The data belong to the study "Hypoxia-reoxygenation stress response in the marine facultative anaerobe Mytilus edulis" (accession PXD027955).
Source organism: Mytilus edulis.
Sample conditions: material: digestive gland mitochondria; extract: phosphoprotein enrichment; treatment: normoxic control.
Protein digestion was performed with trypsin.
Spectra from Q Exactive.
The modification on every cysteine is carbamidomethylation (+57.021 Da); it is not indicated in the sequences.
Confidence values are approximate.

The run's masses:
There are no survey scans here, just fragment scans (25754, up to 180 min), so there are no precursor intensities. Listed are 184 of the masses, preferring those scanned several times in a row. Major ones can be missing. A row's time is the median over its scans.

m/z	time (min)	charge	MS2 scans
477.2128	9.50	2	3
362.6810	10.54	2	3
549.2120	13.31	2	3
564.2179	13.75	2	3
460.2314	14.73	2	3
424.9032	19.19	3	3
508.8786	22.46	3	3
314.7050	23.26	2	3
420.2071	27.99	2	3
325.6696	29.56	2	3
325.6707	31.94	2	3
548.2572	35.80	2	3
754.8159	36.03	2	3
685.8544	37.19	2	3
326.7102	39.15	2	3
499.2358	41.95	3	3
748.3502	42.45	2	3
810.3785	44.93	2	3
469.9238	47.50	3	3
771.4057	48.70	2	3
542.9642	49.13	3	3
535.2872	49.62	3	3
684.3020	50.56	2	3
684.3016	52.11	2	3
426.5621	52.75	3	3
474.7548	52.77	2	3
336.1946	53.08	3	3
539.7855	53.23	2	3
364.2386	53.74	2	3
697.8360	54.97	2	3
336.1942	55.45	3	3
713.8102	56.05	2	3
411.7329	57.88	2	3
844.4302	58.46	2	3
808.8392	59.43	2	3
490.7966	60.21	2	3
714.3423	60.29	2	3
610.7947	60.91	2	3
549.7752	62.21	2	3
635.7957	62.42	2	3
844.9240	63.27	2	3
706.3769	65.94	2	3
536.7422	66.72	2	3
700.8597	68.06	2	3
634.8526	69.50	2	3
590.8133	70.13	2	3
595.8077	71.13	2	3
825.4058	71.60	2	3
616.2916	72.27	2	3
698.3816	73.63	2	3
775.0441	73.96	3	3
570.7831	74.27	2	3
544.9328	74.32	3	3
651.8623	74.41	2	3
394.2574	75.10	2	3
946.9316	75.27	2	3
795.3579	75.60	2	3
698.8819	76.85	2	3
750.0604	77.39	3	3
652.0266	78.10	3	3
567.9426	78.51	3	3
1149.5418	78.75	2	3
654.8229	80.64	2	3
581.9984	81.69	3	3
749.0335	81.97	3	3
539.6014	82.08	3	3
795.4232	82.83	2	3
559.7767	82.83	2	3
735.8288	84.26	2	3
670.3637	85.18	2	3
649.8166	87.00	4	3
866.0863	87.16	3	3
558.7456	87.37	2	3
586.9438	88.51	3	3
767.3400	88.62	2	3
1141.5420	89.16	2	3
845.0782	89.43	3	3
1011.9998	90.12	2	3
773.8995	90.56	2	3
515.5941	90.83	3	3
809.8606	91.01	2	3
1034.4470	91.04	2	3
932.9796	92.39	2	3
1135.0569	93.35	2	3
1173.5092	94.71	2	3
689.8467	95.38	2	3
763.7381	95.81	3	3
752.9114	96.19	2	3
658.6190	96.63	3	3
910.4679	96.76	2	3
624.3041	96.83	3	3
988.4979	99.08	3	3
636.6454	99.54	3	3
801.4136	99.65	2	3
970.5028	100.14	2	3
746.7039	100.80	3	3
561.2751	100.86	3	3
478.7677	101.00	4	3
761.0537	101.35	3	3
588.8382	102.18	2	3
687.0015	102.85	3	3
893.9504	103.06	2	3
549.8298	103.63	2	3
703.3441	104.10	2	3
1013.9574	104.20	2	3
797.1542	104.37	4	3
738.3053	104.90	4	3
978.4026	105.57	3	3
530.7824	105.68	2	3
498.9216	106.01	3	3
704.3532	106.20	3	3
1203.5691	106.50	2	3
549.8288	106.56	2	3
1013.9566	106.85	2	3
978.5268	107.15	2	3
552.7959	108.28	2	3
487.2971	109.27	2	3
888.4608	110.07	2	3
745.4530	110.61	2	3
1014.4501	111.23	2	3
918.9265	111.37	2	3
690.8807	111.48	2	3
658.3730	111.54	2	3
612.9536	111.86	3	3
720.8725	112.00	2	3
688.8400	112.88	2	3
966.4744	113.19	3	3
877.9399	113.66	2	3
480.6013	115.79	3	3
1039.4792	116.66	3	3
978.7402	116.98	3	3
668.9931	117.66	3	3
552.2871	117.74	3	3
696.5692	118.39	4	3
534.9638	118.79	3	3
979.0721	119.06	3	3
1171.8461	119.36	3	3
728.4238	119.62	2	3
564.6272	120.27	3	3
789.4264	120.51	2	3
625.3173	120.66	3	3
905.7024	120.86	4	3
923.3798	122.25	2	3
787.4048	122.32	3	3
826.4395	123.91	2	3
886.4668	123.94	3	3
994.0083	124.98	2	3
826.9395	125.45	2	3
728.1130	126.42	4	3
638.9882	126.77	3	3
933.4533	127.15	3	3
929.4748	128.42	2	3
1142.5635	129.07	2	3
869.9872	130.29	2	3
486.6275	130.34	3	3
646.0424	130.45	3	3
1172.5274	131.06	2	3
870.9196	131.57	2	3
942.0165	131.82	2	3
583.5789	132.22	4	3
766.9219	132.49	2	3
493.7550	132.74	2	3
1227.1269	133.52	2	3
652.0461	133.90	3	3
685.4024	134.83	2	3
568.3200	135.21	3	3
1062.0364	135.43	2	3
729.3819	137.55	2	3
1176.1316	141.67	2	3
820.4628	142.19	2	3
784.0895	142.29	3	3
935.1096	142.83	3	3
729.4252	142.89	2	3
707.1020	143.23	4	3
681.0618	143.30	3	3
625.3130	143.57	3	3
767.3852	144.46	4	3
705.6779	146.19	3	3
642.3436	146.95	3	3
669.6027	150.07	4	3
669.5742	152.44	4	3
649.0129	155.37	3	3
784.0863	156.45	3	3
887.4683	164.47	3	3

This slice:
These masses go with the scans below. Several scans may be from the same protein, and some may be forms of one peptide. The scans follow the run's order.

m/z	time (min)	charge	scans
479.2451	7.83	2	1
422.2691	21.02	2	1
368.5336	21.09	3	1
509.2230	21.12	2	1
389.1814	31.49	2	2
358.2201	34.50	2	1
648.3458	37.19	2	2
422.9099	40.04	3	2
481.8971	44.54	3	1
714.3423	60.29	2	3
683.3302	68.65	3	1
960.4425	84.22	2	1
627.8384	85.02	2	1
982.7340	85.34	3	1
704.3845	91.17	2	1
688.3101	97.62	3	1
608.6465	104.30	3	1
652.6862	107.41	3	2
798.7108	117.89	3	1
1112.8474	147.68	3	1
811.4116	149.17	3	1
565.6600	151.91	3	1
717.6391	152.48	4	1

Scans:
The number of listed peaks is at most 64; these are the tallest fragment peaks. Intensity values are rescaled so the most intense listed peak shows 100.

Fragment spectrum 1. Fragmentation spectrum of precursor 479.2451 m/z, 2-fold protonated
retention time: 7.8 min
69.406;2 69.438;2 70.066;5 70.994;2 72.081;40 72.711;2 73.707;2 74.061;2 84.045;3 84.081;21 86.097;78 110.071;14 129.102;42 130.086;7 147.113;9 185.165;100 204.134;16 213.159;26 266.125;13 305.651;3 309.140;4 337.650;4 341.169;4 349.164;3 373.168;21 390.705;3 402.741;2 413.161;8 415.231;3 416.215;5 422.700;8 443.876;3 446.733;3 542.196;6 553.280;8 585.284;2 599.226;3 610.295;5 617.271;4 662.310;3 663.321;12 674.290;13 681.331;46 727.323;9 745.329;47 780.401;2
Annotated peaks: y(1) 147.11; y(2) 204.13; y(5) 617.27; y(5) 2+ 309.14; y(6) 674.29; y(6) 2+ 337.65; y(7) 745.33; y(7) 2+ 373.17; y(8) 2+ 422.70; b(2) 213.16; y(1)-H2O 129.10; y(1)-NH3 130.09; y(4)-CH4SO 416.22; y(6)-CH4SO 610.30; y(6)-CH4SO 2+ 305.65; y(7)-CH4SO 681.33; y(7)-H2O 727.32; y(7)-CH4SO 2+ 341.17; y(8)-CH4SO 780.40; y(8)-CH4SO 2+ 390.71; a(2) 185.17; int AGH 266.13; int AGHM[+15.9949] 413.16; imm(V) 72.08; imm(E-H2O) 84.05; imm(K-NH3) 84.08; imm(L/I) 86.10; imm(H) 110.07
Call: LVAGHM[+15.9949]EGK
P(correct): 99%
From: PDP (MEDL_41811, A0A8S3TES0)

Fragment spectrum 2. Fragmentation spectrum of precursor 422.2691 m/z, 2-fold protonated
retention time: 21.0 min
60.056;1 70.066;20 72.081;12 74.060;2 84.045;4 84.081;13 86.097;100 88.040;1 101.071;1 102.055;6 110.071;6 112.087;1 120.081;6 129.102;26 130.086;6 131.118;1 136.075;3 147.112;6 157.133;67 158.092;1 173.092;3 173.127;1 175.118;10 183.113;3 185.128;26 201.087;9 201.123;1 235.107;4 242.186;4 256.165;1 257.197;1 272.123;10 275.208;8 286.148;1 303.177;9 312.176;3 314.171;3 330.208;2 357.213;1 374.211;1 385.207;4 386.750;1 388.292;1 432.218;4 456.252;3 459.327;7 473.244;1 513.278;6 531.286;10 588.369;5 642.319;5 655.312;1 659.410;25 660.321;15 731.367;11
Annotated peaks: y(1) 147.11; y(2) 275.21; y(3) 388.29; y(4) 459.33; y(5) 588.37; y(6) 659.41; y(6) 2+ 330.21; y(7) 2+ 386.75; b(2) 185.13; b(3) 256.17; b(4) 385.21; b(5) 456.25; y(1)-H2O 129.10; y(1)-NH3 130.09; y(2)-H2O 257.20; a(2) 157.13; a(4) 357.21; int AE-CO 173.09; int AE 201.09; int LK 242.19; int AEA 272.12; int LAE 314.17; imm(E-H2O) 84.05; imm(K-NH3) 84.08; imm(L/I) 86.10; imm(E) 102.06
Call: ALAEALKK
P(correct): 95%
Lower-ranked matches: AIAEALKK 5%
Leucine and isoleucine cannot be told apart here.
From: Dolichyl-diphosphooligosaccharide--protein glycosyltransferase subunit 2 (MEDL_56107, A0A8S3UP20)

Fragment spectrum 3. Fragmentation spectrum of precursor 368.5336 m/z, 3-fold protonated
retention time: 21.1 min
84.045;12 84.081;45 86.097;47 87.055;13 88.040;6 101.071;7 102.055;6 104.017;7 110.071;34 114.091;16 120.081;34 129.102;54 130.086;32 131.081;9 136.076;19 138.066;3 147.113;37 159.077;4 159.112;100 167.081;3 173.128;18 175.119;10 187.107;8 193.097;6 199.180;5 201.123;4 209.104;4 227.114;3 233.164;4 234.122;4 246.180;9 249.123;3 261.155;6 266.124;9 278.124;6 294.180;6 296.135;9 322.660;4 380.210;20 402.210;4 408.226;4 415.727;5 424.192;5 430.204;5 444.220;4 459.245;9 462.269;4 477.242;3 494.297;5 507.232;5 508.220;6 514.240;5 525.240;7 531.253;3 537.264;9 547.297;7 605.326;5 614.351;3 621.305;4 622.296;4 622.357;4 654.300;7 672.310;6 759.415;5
Annotated peaks: y(1) 147.11; y(2) 246.18; y(4) 494.30; y(5) 622.36; y(6) 759.42; y(6) 2+ 380.21; y(7) 2+ 415.73; y(8) 2+ 459.25; b(2) 187.11; y(1)-H2O 129.10; y(1)-NH3 130.09; y(5)-NH3 605.33; a(2) 159.11; int SA-CO 131.08; int SA 159.08; int AH 209.10; int TF 249.12; int HQ 266.12; int SAH-H2O 278.12; int SAH 296.14; int SAHQ 424.19; int HQTF 514.24; imm(Q-NH3) 84.05; imm(K-NH3) 84.08; imm(Q) 101.07; imm(H) 110.07; imm(F) 120.08
Call: SVSAHQTFVK
P(correct): 99%
From: Dolichyl-diphosphooligosaccharide--protein glycosyltransferase subunit 2 (MEDL_56107, A0A8S3UP20)

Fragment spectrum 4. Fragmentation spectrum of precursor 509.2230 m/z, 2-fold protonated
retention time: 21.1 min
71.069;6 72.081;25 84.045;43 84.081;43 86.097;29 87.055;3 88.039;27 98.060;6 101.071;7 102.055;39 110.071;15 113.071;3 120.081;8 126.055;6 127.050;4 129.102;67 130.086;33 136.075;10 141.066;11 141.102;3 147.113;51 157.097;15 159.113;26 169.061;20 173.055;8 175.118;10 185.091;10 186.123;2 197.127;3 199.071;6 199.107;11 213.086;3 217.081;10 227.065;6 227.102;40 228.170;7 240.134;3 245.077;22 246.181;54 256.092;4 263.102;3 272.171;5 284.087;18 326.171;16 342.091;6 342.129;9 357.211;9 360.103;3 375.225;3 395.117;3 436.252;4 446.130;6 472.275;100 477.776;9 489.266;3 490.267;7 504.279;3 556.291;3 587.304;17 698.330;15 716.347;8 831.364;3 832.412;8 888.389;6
Annotated peaks: y(1) 147.11; y(2) 246.18; y(3) 375.23; y(4) 472.28; y(5) 587.30; y(6) 716.35; y(7) 831.36; y(8) 888.39; y(1)-H2O 129.10; y(1)-NH3 130.09; y(2)-H2O 228.17; y(3)-H2O 357.21; y(6)-H2O 698.33; b(2)-H2O 169.06; b(3)-H2O 284.09; a(1) 102.06; int GD 173.06; int DP-CO 185.09; int PE-CO 199.11; int DP 213.09; int DE-CO 217.08; int DE-H2O 227.07; int PE 227.10; int DE 245.08; int PEV 326.17; int DED-H2O 342.09; int EDP 342.13; int DED 360.10; imm(V) 72.08; imm(E-H2O) 84.05; imm(K-NH3) 84.08; imm(D) 88.04
Call: EGDEDPEVK
P(correct): 99%
From: SLC7A5 (MEDL_9113, A0A8S3QFK6)

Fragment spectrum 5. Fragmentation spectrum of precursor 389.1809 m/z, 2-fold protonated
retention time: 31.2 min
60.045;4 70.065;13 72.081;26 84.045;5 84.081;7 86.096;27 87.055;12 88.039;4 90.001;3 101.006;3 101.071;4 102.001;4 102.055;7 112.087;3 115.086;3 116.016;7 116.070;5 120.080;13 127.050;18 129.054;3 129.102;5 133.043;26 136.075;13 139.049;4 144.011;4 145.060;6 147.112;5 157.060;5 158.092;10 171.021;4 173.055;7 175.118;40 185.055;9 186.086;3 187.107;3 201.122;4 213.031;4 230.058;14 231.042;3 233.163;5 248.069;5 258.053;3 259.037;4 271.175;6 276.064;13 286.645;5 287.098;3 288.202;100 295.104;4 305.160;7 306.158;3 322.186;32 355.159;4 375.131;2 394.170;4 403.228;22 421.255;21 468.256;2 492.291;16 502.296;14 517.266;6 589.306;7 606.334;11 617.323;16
Annotated peaks: y(1) 147.11; y(5) 502.30; y(6) 617.32; b(2) 276.06; y(1)-H2O 129.10; y(2)-NH3 187.11; b(2)-H2O 258.05; a(1) 133.04; a(2) 248.07; imm(K-NH3) 84.08; imm(L/I) 86.10; imm(N) 87.06; imm(D) 88.04
Call: CDANIGK
P(correct): 40%
From: DZIP3-like HEPN domain-containing protein (MEDL_29138, A0A8S3SED4), if the peptide is right

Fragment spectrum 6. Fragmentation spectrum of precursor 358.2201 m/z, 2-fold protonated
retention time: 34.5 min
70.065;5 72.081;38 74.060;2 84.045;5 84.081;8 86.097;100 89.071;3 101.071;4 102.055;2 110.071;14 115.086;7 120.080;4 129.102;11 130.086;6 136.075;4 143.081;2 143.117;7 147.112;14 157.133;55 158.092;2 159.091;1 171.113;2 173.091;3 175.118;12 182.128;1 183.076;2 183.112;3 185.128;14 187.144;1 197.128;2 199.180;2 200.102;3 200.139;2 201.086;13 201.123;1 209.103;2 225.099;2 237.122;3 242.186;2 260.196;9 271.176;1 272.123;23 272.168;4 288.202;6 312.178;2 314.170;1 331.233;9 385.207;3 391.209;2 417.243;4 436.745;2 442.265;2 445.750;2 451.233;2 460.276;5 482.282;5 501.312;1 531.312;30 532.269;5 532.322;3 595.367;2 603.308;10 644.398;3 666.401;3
Compared with scan 2, this peptide measures about 128.10 Da lighter. Recurring here: scan 2's b(2), b(4) and y(1). Moved by the same mass: scan 2's y(3) to 260.20 (y(2) here), y(4) to 331.23 (y(3) here), y(5) to 460.28 (y(4) here), y(6) to 531.31 (y(5) here).
Annotated peaks: y(1) 147.11; y(2) 260.20; y(3) 331.23; y(4) 460.28; y(5) 531.31; y(6) 644.40; b(2) 185.13; b(4) 385.21; y(1)-H2O 129.10; y(1)-NH3 130.09; y(2)-H2O 242.19; y(4)-H2O 442.27; a(2) 157.13; int AE-CO 173.09; int AE-H2O 183.08; int AE 201.09; int AEA 272.12; int LAE 314.17; imm(E-H2O) 84.05; imm(K-NH3) 84.08; imm(L/I) 86.10; imm(E) 102.06
Call: ALAEALK
P(correct): 95%
Lower-ranked matches: AIAEALK 5%
Leucine and isoleucine cannot be told apart here.
From: Dolichyl-diphosphooligosaccharide--protein glycosyltransferase subunit 2 (MEDL_56107, A0A8S3UP20)

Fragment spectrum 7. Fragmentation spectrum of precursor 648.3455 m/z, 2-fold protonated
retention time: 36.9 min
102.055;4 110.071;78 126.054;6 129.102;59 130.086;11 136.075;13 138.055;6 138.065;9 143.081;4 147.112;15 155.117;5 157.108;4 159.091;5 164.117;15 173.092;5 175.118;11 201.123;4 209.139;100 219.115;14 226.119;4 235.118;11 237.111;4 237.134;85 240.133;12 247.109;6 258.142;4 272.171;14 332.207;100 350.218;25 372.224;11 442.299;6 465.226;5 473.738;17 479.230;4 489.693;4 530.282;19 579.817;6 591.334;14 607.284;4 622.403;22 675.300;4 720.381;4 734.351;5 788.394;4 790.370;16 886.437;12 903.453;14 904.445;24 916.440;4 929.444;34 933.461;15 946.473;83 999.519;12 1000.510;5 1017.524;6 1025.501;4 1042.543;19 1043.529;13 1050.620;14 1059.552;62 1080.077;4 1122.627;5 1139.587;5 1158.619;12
Annotated peaks: y(1) 175.12; y(2) 272.17; y(4) 591.33; y(5) 720.38; y(7) 946.47; y(7) 2+ 473.74; y(8) 1059.55; y(8) 2+ 530.28; y(9) 1158.62; y(9) 2+ 579.82; b(2) 237.13; b(3) 350.22; y(1)-H2O 157.11; y(7)-NH3 929.44; y(7)-NH3 2+ 465.23; y(8)-NH3 1042.54; b(3)-H2O 332.21; a(2) 209.14; imm(E) 102.06; imm(H) 110.07; imm(Y) 136.08
Call: HVLPEEYRPR
P(correct): 99%
From: Actin-modulator (MEDL_13851, A0A8S3QXW2)

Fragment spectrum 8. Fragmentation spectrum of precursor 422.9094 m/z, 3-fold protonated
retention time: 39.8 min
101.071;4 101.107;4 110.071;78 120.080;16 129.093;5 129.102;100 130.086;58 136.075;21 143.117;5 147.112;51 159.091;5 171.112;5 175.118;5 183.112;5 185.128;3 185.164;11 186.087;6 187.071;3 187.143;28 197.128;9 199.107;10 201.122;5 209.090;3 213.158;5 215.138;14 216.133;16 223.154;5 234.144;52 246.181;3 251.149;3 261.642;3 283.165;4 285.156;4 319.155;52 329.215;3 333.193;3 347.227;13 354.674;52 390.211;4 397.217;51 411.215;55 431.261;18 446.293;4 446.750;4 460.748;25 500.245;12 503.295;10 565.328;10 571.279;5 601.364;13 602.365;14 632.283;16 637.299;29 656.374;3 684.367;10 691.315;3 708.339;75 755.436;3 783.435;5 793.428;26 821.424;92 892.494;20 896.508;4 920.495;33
Annotated peaks: y(1) 147.11; y(2) 234.14; y(3) 347.23; y(4) 446.29; y(10) 2+ 565.33; b(2) 251.15; b(4) 2+ 261.64; b(5) 637.30; b(5) 2+ 319.16; b(6) 708.34; b(6) 2+ 354.67; b(7) 821.42; b(7) 2+ 411.22; b(8) 920.50; b(8) 2+ 460.75; y(1)-H2O 129.10; y(1)-NH3 130.09; y(2)-H2O 216.13; y(3)-H2O 329.22; y(4)-NH3 2+ 215.14; b(6)-NH3 691.32; a(2) 223.15; a(7) 793.43; a(8) 892.49; int LS-H2O 183.11; int AI 185.13; int IV-CO 185.16; int DA 187.07; int LS 201.12; int IV 213.16; int LRDD 500.25; imm(K) 101.11; imm(H) 110.07
Call: HLRDDAIVLSK
P(correct): 99%
From: Dolichyl-diphosphooligosaccharide--protein glycosyltransferase subunit 2 (MEDL_56107, A0A8S3UP20)

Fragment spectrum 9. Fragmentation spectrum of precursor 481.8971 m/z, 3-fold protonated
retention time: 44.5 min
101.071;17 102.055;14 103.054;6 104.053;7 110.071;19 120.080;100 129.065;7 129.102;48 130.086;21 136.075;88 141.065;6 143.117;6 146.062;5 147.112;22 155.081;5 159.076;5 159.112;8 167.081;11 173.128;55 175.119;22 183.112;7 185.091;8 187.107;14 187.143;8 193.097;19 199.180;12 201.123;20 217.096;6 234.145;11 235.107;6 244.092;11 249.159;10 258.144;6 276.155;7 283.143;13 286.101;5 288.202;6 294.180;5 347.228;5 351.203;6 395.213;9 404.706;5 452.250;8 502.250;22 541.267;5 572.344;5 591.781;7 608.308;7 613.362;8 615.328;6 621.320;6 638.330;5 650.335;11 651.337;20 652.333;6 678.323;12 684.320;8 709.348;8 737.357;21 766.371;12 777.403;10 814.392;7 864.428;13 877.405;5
Annotated peaks: y(1) 147.11; y(2) 294.18; y(3) 351.20; y(4) 452.25; y(6) 652.33; y(7) 709.35; y(8) 766.37; b(2) 201.12; y(1)-H2O 129.10; y(1)-NH3 130.09; y(9)-NH3 877.41; b(2)-H2O 183.11; a(2) 173.13; imm(Q) 101.07; imm(E) 102.06; imm(M) 104.05; imm(F) 120.08
Call: SITTM[+15.9949]QGGAETGFK
P(correct): 99%
From: Actin-modulator (MEDL_13851, A0A8S3QXW2)

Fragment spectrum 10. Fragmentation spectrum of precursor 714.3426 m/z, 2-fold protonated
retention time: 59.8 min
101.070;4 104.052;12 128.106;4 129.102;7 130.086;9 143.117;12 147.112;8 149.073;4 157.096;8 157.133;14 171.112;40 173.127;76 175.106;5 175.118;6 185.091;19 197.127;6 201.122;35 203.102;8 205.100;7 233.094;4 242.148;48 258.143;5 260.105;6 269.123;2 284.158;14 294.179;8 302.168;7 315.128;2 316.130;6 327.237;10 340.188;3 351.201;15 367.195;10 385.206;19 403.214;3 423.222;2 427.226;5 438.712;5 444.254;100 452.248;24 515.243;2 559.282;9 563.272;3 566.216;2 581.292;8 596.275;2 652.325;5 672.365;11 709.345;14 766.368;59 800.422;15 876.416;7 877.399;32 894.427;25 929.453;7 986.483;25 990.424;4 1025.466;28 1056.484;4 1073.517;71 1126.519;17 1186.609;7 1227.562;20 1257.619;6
Compared with scan 9, this peptide measures about 16.00 Da lighter. Recurring here: scan 9's b(2), y(1), y(2), y(3), y(4), y(6), y(7) and y(8).
Annotated peaks: y(1) 147.11; y(2) 294.18; y(3) 351.20; y(4) 452.25; y(5) 581.29; y(6) 652.33; y(7) 709.35; y(8) 766.37; y(9) 894.43; y(10) 1025.47; y(11) 1126.52; y(12) 1227.56; b(2) 201.12; b(3) 302.17; b(4) 403.21; y(1)-H2O 129.10; y(1)-NH3 130.09; y(9)-H2O 876.42; y(9)-NH3 877.40; y(9)-H2O 2+ 438.71; b(3)-H2O 284.16; b(4)-H2O 385.21; a(2) 173.13; int TT-CO 175.11; int TT-H2O 185.09; int TT 203.10; int TM-CO 205.10; int TM 233.09; int MQ 260.11; int GGAE 315.13; imm(Q) 101.07; imm(M) 104.05
Call: SITTMQGGAETGFK
P(correct): 99%
From: Actin-modulator (MEDL_13851, A0A8S3QXW2)

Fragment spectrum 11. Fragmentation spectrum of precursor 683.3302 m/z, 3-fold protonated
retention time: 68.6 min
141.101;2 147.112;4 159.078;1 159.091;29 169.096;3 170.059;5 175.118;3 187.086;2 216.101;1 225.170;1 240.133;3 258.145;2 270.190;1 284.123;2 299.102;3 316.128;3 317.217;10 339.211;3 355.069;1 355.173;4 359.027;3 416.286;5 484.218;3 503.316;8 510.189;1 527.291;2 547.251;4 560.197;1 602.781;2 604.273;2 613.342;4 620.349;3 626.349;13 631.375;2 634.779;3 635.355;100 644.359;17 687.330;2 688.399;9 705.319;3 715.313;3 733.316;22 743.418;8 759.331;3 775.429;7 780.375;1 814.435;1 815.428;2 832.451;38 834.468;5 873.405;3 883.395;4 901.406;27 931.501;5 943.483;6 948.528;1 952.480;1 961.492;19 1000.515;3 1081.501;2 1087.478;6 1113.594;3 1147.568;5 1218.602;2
Annotated peaks: y(1) 147.11; y(3) 317.22; y(4) 416.29; y(5) 503.32; y(6) 631.38; y(7) 688.40; y(8) 775.43; y(9) 832.45; y(10) 961.49; y(11) 1147.57; y(12) 1218.60; b(2) 258.15; b(5) 547.25; b(6) 604.27; b(7) 733.32; b(9) 901.41; b(10) 1087.48; y(9)-H2O 814.44; y(9)-NH3 815.43; y(10)-H2O 943.48; b(2)-H2O 240.13; b(7)-H2O 715.31; b(9)-H2O 883.40; a(7) 705.32; a(9) 873.41; int PA-CO 141.10; int SA 159.08; int PA 169.10; int GEP 284.12; int WE 316.13; int PAW 355.17; int EPAW 484.22; imm(W) 159.09
Call: KESAMGEPAWEGSGQSVGLK
P(correct): 99%
From: Actin-modulator (MEDL_13851, A0A8S3QXW2)

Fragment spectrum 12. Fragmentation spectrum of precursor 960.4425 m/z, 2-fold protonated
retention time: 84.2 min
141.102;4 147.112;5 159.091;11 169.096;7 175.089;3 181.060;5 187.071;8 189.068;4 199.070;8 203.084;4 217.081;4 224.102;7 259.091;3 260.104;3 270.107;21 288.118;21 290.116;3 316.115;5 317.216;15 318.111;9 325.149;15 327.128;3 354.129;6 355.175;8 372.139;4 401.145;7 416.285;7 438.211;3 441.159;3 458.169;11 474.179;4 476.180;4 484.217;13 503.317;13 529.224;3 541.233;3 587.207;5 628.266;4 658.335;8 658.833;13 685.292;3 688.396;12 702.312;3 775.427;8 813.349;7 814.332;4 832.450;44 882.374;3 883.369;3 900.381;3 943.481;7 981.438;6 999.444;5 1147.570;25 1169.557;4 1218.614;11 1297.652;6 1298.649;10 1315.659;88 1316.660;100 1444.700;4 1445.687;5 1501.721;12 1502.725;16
Compared with scan 11, this peptide measures about 128.10 Da lighter. Recurring here: scan 11's y(3), y(4), y(5), y(7), y(8), y(9), y(11) and y(12). Moved by the same mass: that scan's b(6) to 476.18 (b(5) here).
Annotated peaks: y(1) 147.11; y(3) 317.22; y(4) 416.29; y(5) 503.32; y(7) 688.40; y(8) 775.43; y(9) 832.45; y(11) 1147.57; y(12) 1218.61; y(13) 1315.66; y(13) 2+ 658.34; y(14) 1444.70; y(15) 1501.72; b(2) 217.08; b(3) 288.12; b(5) 476.18; y(10)-H2O 943.48; y(13)-H2O 1297.65; b(2)-H2O 199.07; b(3)-H2O 270.11; b(4)-H2O 401.15; b(5)-H2O 458.17; b(6)-H2O 587.21; int PA-CO 141.10; int PA 169.10; int AM-CO 175.09; int GE 187.07; int MG 189.07; int AM 203.08; int AMG 260.10; int SAM 290.12; int MGE 318.11; int PAW 355.18; int EPAW 484.22; int PAWEGS 628.27; imm(W) 159.09; y(13) isotope 1316.66; y(15) isotope 1502.73
Call: ESAMGEPAWEGSGQSVGLK
P(correct): 99%
From: Actin-modulator (MEDL_13851, A0A8S3QXW2)

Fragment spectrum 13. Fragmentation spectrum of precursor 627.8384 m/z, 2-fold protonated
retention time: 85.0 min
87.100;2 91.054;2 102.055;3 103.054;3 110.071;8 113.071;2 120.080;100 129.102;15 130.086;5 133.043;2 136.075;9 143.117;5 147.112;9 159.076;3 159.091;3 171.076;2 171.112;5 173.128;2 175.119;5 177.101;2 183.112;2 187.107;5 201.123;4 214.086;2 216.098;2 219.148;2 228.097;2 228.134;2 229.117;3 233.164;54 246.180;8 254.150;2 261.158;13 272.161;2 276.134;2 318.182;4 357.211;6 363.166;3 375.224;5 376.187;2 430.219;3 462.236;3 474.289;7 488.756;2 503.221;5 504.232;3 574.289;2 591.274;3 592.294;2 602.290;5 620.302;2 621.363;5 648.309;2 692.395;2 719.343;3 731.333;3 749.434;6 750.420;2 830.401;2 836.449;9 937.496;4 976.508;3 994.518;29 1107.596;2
Annotated peaks: y(1) 147.11; y(2) 246.18; y(3) 375.22; y(4) 474.29; y(5) 621.36; y(6) 692.40; y(8) 836.45; y(9) 937.50; y(10) 994.52; y(11) 1107.60; b(2) 261.16; b(3) 318.18; y(1)-H2O 129.10; y(1)-NH3 130.09; y(3)-H2O 357.21; y(10)-H2O 976.51; y(10)-H2O 2+ 488.76; a(2) 233.16; int LG-CO 143.12; int GT 159.08; int LG 171.11; int VE-CO 201.12; int SGA 216.10; int VE 229.12; int LGT-H2O 254.15; int LGT 272.16; int GAF 276.13; int SGAF 363.17; int FVE 376.19; imm(E) 102.06; imm(F) 120.08
Call: FLGTSGAFVEVK
P(correct): 99%
From: Dolichyl-diphosphooligosaccharide--protein glycosyltransferase subunit 2 (MEDL_56107, A0A8S3UP20)

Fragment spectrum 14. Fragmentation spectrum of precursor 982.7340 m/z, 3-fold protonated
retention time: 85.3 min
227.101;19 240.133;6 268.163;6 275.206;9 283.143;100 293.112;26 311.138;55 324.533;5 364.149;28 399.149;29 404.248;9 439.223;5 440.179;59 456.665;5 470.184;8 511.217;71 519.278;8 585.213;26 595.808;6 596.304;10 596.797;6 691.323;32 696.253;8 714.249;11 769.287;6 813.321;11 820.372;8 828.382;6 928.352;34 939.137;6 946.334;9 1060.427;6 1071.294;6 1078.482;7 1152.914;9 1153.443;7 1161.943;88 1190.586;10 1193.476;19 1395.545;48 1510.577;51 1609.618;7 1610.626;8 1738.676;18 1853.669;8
Annotated peaks: y(2) 275.21; y(3) 404.25; y(4) 519.28; y(6) 691.32; y(7) 820.37; y(10) 1193.48; y(12) 1395.55; y(13) 1510.58; y(14) 1609.62; y(15) 1738.68; y(16) 1853.67; y(21) 2+ 1161.94; b(2) 311.14; b(3) 440.18; b(4) 511.22; y(9)-H2O 1060.43; y(21)-NH3 2+ 1153.44; a(2) 283.14; int PE 227.10; int YE 293.11; int YEA 364.15; int PEGD 399.15; int PEGDA 470.18; int PEGDAD 585.21; y(14) isotope 1610.63
Call: FYEAIPEGDADEVDSDDEEEGDDEKK
P(correct): 99%
From: Actin-modulator (MEDL_13851, A0A8S3QXW2)

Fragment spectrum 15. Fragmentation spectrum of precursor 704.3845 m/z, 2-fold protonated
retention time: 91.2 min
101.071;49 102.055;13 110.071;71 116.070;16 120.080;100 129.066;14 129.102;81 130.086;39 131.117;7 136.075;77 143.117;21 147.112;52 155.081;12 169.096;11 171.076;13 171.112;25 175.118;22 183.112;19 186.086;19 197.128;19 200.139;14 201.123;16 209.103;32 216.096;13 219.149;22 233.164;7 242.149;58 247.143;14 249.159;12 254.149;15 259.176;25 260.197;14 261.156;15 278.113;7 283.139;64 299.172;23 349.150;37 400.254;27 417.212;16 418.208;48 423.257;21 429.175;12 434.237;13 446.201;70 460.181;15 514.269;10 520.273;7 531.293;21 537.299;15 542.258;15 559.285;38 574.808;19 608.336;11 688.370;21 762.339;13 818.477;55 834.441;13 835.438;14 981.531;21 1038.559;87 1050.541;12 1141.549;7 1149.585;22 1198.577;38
Annotated peaks: y(1) 147.11; y(2) 260.20; y(3) 423.26; y(4) 537.30; y(5) 608.34; y(7) 818.48; y(8) 981.53; y(9) 1038.56; b(2) 129.07; b(3) 242.15; y(1)-H2O 129.10; y(1)-NH3 130.09; y(4)-NH3 520.27; y(6)-NH3 688.37; y(10)-NH3 1149.59; a(2) 101.07; int PAN 283.14; int GLQ 299.17; int QGY 349.15; int PANY 446.20; int PANYI 559.29; imm(Y) 136.08
Call: AGLQGYIPANYIK
P(correct): 99%
From: Tyrosine-protein kinase (MEDL_55838, A0A8S3UN54)

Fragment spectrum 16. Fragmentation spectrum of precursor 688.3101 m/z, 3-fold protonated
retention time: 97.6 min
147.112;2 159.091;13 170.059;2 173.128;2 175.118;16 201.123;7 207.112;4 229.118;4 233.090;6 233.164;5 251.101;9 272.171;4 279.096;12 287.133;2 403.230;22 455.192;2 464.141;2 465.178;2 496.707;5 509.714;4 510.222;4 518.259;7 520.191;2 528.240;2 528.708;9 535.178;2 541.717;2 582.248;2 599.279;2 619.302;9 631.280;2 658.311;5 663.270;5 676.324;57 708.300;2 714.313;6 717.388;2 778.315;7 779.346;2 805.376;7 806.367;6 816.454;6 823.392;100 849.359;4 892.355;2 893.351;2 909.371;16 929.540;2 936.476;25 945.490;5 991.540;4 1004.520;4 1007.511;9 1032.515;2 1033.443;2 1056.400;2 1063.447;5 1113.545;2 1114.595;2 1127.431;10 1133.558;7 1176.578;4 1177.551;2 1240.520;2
Annotated peaks: y(1) 175.12; y(3) 403.23; y(4) 518.26; y(5) 619.30; y(6) 676.32; y(7) 823.39; y(8) 936.48; y(9) 1007.51; b(2) 279.10; b(3) 465.18; b(5) 708.30; b(7) 909.37; b(7) 2+ 455.19; b(8) 1056.40; b(8) 2+ 528.71; b(9) 1127.43; b(10) 1240.52; y(2)-NH3 287.13; y(6)-H2O 658.31; y(7)-H2O 805.38; y(7)-NH3 806.37; b(7)-NH3 892.36; b(8)-NH3 2+ 520.19; b(9)-CH4SO 1063.45; a(2) 251.10; int VE-CO 201.12; int VE 229.12; int DSNM[+15.9949] 464.14; imm(W) 159.09; b(7)-NH3 isotope 893.35
Call: YDWKDSNM[+15.9949]ALFGTDVER
P(correct): 99%
From: Actin-modulator (MEDL_13851, A0A8S3QXW2)

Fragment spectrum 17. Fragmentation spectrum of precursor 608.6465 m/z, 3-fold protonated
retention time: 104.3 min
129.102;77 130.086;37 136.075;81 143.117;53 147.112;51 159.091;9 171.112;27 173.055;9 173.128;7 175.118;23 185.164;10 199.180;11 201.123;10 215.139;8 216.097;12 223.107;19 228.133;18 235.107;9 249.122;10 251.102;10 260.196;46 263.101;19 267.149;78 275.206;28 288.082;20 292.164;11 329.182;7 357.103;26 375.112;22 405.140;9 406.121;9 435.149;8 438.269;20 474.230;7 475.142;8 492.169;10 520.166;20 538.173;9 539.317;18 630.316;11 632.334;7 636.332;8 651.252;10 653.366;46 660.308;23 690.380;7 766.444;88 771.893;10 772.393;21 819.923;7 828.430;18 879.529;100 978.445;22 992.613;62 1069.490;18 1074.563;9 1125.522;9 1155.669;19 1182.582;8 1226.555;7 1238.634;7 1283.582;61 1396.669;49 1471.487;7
Annotated peaks: y(1) 147.11; y(2) 275.21; y(3) 438.27; y(4) 539.32; y(5) 653.37; y(6) 766.44; y(7) 879.53; y(8) 992.61; y(9) 1155.67; y(1)-H2O 129.10; y(1)-NH3 130.09; y(5)-NH3 636.33; a(2) 267.15; int DG 173.06; int NT 216.10; int SY-CO 223.11; int LN 228.13; int FD-CO 235.11; int SY 251.10; int FD 263.10; int DGD 288.08; int YK 292.16; int LNT 329.18; int DGDS 375.11; int FDGD 435.15; imm(Y) 136.08
Call: FFDGDSYIILNTYKK
P(correct): 98%
From: Actin-modulator (MEDL_13851, A0A8S3QXW2)

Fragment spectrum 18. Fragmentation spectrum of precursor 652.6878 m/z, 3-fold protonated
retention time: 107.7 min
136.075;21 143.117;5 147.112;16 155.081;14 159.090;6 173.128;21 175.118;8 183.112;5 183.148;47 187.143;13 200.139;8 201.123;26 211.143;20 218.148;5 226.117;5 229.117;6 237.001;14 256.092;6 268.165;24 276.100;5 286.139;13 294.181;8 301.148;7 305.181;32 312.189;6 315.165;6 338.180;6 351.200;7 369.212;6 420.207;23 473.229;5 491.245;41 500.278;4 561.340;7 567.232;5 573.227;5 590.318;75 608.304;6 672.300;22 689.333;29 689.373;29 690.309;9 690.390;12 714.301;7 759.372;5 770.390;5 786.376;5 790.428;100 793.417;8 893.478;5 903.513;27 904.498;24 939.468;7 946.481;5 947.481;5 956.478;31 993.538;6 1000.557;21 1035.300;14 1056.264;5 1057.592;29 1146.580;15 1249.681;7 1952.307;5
Annotated peaks: y(1) 147.11; y(2) 218.15; y(3) 305.18; y(4) 420.21; y(5) 491.25; y(6) 590.32; y(7) 689.37; y(8) 790.43; y(9) 903.51; y(10) 1000.56; y(11) 1057.59; b(3) 301.15; b(7) 689.33; b(8) 786.38; b(10) 956.48; y(2)-H2O 200.14; y(2)-NH3 201.12; y(5)-H2O 473.23; b(7)-NH3 672.30; b(10)-NH3 939.47; int GP 155.08; int PL-CO 183.15; int PL 211.14; int GAP 226.12; int PLG 268.17; int M[+15.9949]GA 276.10; int VAD 286.14; int PLT-H2O 294.18; int PLT 312.19; int SNL 315.17; int GPLT 369.21
Call: VSNLM[+15.9949]GAPLGPLTVVADSAK
P(correct): 99%
From: Dolichyl-diphosphooligosaccharide--protein glycosyltransferase subunit 2 (MEDL_56107, A0A8S3UP20)

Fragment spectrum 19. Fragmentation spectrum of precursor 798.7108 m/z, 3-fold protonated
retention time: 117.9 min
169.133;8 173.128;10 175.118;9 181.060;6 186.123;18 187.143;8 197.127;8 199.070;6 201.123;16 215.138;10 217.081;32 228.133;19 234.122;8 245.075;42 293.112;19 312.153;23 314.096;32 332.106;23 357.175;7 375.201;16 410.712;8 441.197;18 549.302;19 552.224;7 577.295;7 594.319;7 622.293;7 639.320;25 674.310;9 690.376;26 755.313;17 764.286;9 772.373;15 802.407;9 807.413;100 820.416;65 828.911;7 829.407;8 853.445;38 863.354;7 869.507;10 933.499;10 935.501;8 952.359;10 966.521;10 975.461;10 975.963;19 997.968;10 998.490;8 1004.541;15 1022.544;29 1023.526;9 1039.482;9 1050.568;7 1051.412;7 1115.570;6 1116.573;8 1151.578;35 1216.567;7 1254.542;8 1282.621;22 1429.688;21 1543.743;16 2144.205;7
Annotated peaks: y(1) 175.12; y(5) 639.32; y(7) 807.41; y(8) 935.50; y(9) 1022.54; y(10) 1151.58; y(11) 1282.62; y(12) 1429.69; y(13) 1543.74; y(13) 2+ 772.37; y(14) 2+ 828.91; b(2) 245.08; b(3) 332.11; y(5)-NH3 622.29; y(9)-H2O 1004.54; b(3)-H2O 314.10; a(2) 217.08; int SL-CO 173.13; int SL 201.12; int IN 228.13; int YE 293.11; int EIN 357.18; int INF 375.20; y(14) 2+ isotope 829.41
Call: DESLYEINFMESKPAPGFYR via the M+1 peak
P(correct): 99%
From: Dolichyl-diphosphooligosaccharide--protein glycosyltransferase subunit 2 (MEDL_56107, A0A8S3UP20)

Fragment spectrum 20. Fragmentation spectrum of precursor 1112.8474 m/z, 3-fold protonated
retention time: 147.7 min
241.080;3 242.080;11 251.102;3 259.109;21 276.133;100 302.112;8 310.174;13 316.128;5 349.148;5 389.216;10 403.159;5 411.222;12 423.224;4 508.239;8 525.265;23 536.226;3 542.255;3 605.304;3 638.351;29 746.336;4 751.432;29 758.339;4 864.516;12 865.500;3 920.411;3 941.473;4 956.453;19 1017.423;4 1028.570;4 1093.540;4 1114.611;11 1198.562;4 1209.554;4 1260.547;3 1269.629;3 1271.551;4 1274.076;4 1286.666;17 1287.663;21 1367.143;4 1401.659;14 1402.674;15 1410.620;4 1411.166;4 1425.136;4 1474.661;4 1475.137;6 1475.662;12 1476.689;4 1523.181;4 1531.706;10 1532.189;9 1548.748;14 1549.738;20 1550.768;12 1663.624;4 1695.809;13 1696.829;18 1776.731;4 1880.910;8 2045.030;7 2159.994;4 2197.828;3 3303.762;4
Annotated peaks: y(2) 310.17; y(3) 411.22; y(4) 525.27; y(5) 638.35; y(6) 751.43; y(7) 864.52; y(9) 1114.61; y(11) 1286.67; y(13) 1548.75; y(14) 1695.81; y(24) 2+ 1474.66; b(2) 276.13; b(3) 389.22; b(7) 920.41; y(4)-NH3 508.24; y(11)-NH3 1269.63; b(2)-NH3 259.11; b(16)-NH3 2+ 1017.42; int SY 251.10; int DW 302.11; int WE 316.13; int TDW 403.16; y(11) isotope 1287.66; y(13) isotope 1549.74
Call: FQITDWEEEDYGKFFDGDSYIILNTYK
P(correct): 99%
From: Actin-modulator (MEDL_13851, A0A8S3QXW2)

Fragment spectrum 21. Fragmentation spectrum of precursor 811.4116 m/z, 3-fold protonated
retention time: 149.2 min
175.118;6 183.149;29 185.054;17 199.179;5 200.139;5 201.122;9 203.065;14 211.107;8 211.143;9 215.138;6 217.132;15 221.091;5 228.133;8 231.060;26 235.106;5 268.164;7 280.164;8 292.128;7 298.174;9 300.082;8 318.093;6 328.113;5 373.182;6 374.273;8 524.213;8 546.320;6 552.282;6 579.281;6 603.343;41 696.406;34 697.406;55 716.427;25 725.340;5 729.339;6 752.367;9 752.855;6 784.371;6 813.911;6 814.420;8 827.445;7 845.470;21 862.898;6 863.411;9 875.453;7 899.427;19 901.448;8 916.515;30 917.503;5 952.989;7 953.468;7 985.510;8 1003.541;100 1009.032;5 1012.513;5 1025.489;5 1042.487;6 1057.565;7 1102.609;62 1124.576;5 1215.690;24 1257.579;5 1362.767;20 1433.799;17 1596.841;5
Annotated peaks: y(3) 374.27; y(5) 546.32; y(6) 603.34; y(7) 716.43; y(8) 845.47; y(9) 916.52; y(10) 1003.54; y(11) 1102.61; y(12) 1215.69; y(13) 1362.77; y(14) 1433.80; y(15) 1596.84; y(16) 2+ 827.45; y(19) 2+ 1009.03; y(20) 2+ 1057.57; b(2) 231.06; b(3) 318.09; b(3)-H2O 300.08; a(2) 203.07; int PL-CO 183.15; int LS 201.12; int PL 211.14; int YG 221.09; int IGG 228.13; int YA 235.11; int SPL-H2O 280.16; int GYA 292.13; int SPL 298.17
Call: DDSPLSYGYAFLVSAEIGGDVKK via the M+1 peak
P(correct): 99%
From: Dolichyl-diphosphooligosaccharide--protein glycosyltransferase subunit 2 (MEDL_56107, A0A8S3UP20)

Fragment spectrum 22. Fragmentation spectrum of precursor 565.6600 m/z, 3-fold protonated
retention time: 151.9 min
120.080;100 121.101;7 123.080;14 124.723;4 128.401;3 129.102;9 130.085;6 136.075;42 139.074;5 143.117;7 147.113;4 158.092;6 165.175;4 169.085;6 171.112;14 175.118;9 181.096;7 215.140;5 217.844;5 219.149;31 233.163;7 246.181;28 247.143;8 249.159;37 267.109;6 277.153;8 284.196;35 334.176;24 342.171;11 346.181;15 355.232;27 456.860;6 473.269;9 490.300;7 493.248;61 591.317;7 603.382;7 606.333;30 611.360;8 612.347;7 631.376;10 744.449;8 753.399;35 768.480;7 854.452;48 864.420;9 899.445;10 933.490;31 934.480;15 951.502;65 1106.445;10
Annotated peaks: y(1) 175.12; y(3) 346.18; y(4) 493.25; y(5) 606.33; y(6) 753.40; y(7) 854.45; y(8) 951.50; b(2) 277.15; b(3) 334.18; b(6) 631.38; y(1)-NH3 158.09; y(8)-H2O 933.49; y(8)-NH3 934.48; a(2) 249.16; a(6) 603.38; int LG-CO 143.12; int LG 171.11; int LGL 284.20; int GLLA 355.23; imm(F) 120.08; imm(Y) 136.08
Call: YLGLLAIPTFLFGNR
P(correct): 99%
From: Dolichyl-diphosphooligosaccharide--protein glycosyltransferase subunit 2 (MEDL_56107, A0A8S3UP20)

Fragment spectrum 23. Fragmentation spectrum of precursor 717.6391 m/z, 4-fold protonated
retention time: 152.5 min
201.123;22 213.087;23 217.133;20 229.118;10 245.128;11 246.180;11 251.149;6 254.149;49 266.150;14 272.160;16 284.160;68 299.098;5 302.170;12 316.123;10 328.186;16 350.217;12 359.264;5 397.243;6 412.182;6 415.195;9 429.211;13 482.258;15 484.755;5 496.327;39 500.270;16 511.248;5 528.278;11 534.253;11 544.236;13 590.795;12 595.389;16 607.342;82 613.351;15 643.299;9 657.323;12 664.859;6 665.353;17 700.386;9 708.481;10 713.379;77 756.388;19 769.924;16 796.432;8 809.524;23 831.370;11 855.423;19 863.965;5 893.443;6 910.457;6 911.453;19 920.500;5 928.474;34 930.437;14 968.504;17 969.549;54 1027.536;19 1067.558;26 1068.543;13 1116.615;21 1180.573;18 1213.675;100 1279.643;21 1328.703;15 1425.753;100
Annotated peaks: none made
Call: unknown

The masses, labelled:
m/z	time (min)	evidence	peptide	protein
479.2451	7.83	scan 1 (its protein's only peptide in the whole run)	LVAGHM[+15.9949]EGK	PDP (A0A8S3TES0) (rests on one peptide)
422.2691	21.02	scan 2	ALAEALKK	Dolichyl-diphosphooligosaccharide--protein glycosyltransferase subunit 2 (A0A8S3UP20)
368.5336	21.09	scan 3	SVSAHQTFVK	Dolichyl-diphosphooligosaccharide--protein glycosyltransferase subunit 2 (A0A8S3UP20)
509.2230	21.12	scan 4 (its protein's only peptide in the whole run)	EGDEDPEVK	SLC7A5 (A0A8S3QFK6) (rests on one peptide)
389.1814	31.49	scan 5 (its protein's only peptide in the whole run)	CDANIGK (only a guess)	DZIP3-like HEPN domain-containing protein (A0A8S3SED4), if the peptide is right (rests on one peptide)
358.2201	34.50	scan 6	ALAEALK	Dolichyl-diphosphooligosaccharide--protein glycosyltransferase subunit 2 (A0A8S3UP20)
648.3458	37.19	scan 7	HVLPEEYRPR	Actin-modulator (A0A8S3QXW2)
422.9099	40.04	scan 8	HLRDDAIVLSK	Dolichyl-diphosphooligosaccharide--protein glycosyltransferase subunit 2 (A0A8S3UP20)
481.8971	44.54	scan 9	SITTM[+15.9949]QGGAETGFK	Actin-modulator (A0A8S3QXW2)
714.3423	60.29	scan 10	SITTMQGGAETGFK	Actin-modulator (A0A8S3QXW2)
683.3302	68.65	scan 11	KESAMGEPAWEGSGQSVGLK	Actin-modulator (A0A8S3QXW2)
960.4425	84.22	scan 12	ESAMGEPAWEGSGQSVGLK	Actin-modulator (A0A8S3QXW2)
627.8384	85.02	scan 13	FLGTSGAFVEVK	Dolichyl-diphosphooligosaccharide--protein glycosyltransferase subunit 2 (A0A8S3UP20)
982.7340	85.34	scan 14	FYEAIPEGDADEVDSDDEEEGDDEKK	Actin-modulator (A0A8S3QXW2)
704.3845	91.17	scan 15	AGLQGYIPANYIK	Tyrosine-protein kinase (A0A8S3UN54)
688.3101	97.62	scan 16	YDWKDSNM[+15.9949]ALFGTDVER	Actin-modulator (A0A8S3QXW2)
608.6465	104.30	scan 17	FFDGDSYIILNTYKK	Actin-modulator (A0A8S3QXW2)
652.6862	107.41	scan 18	VSNLM[+15.9949]GAPLGPLTVVADSAK	Dolichyl-diphosphooligosaccharide--protein glycosyltransferase subunit 2 (A0A8S3UP20)
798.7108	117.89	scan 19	DESLYEINFMESKPAPGFYR via the M+1 peak	Dolichyl-diphosphooligosaccharide--protein glycosyltransferase subunit 2 (A0A8S3UP20)
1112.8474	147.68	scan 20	FQITDWEEEDYGKFFDGDSYIILNTYK	Actin-modulator (A0A8S3QXW2)
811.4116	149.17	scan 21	DDSPLSYGYAFLVSAEIGGDVKK via the M+1 peak	Dolichyl-diphosphooligosaccharide--protein glycosyltransferase subunit 2 (A0A8S3UP20)
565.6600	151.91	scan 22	YLGLLAIPTFLFGNR	Dolichyl-diphosphooligosaccharide--protein glycosyltransferase subunit 2 (A0A8S3UP20)
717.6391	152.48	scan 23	unknown	-

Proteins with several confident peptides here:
- Scans 2, 3, 6, 8, 13, 18, 19, 21 and 22: 9 peptides of Dolichyl-diphosphooligosaccharide--protein glycosyltransferase subunit 2 (MEDL_56107, A0A8S3UP20). These scans cover residues 145-175, 288-318, 325-344, 358-369, 429-438 and 584-598 of its 612 residues.
- Scans 7, 9, 10, 11, 12, 14, 16, 17 and 20: 8 peptides of Actin-modulator (MEDL_13851, A0A8S3QXW2). These scans cover residues 10-26, 30-49, 56-83, 145-168 and 287-312 of its 404 residues.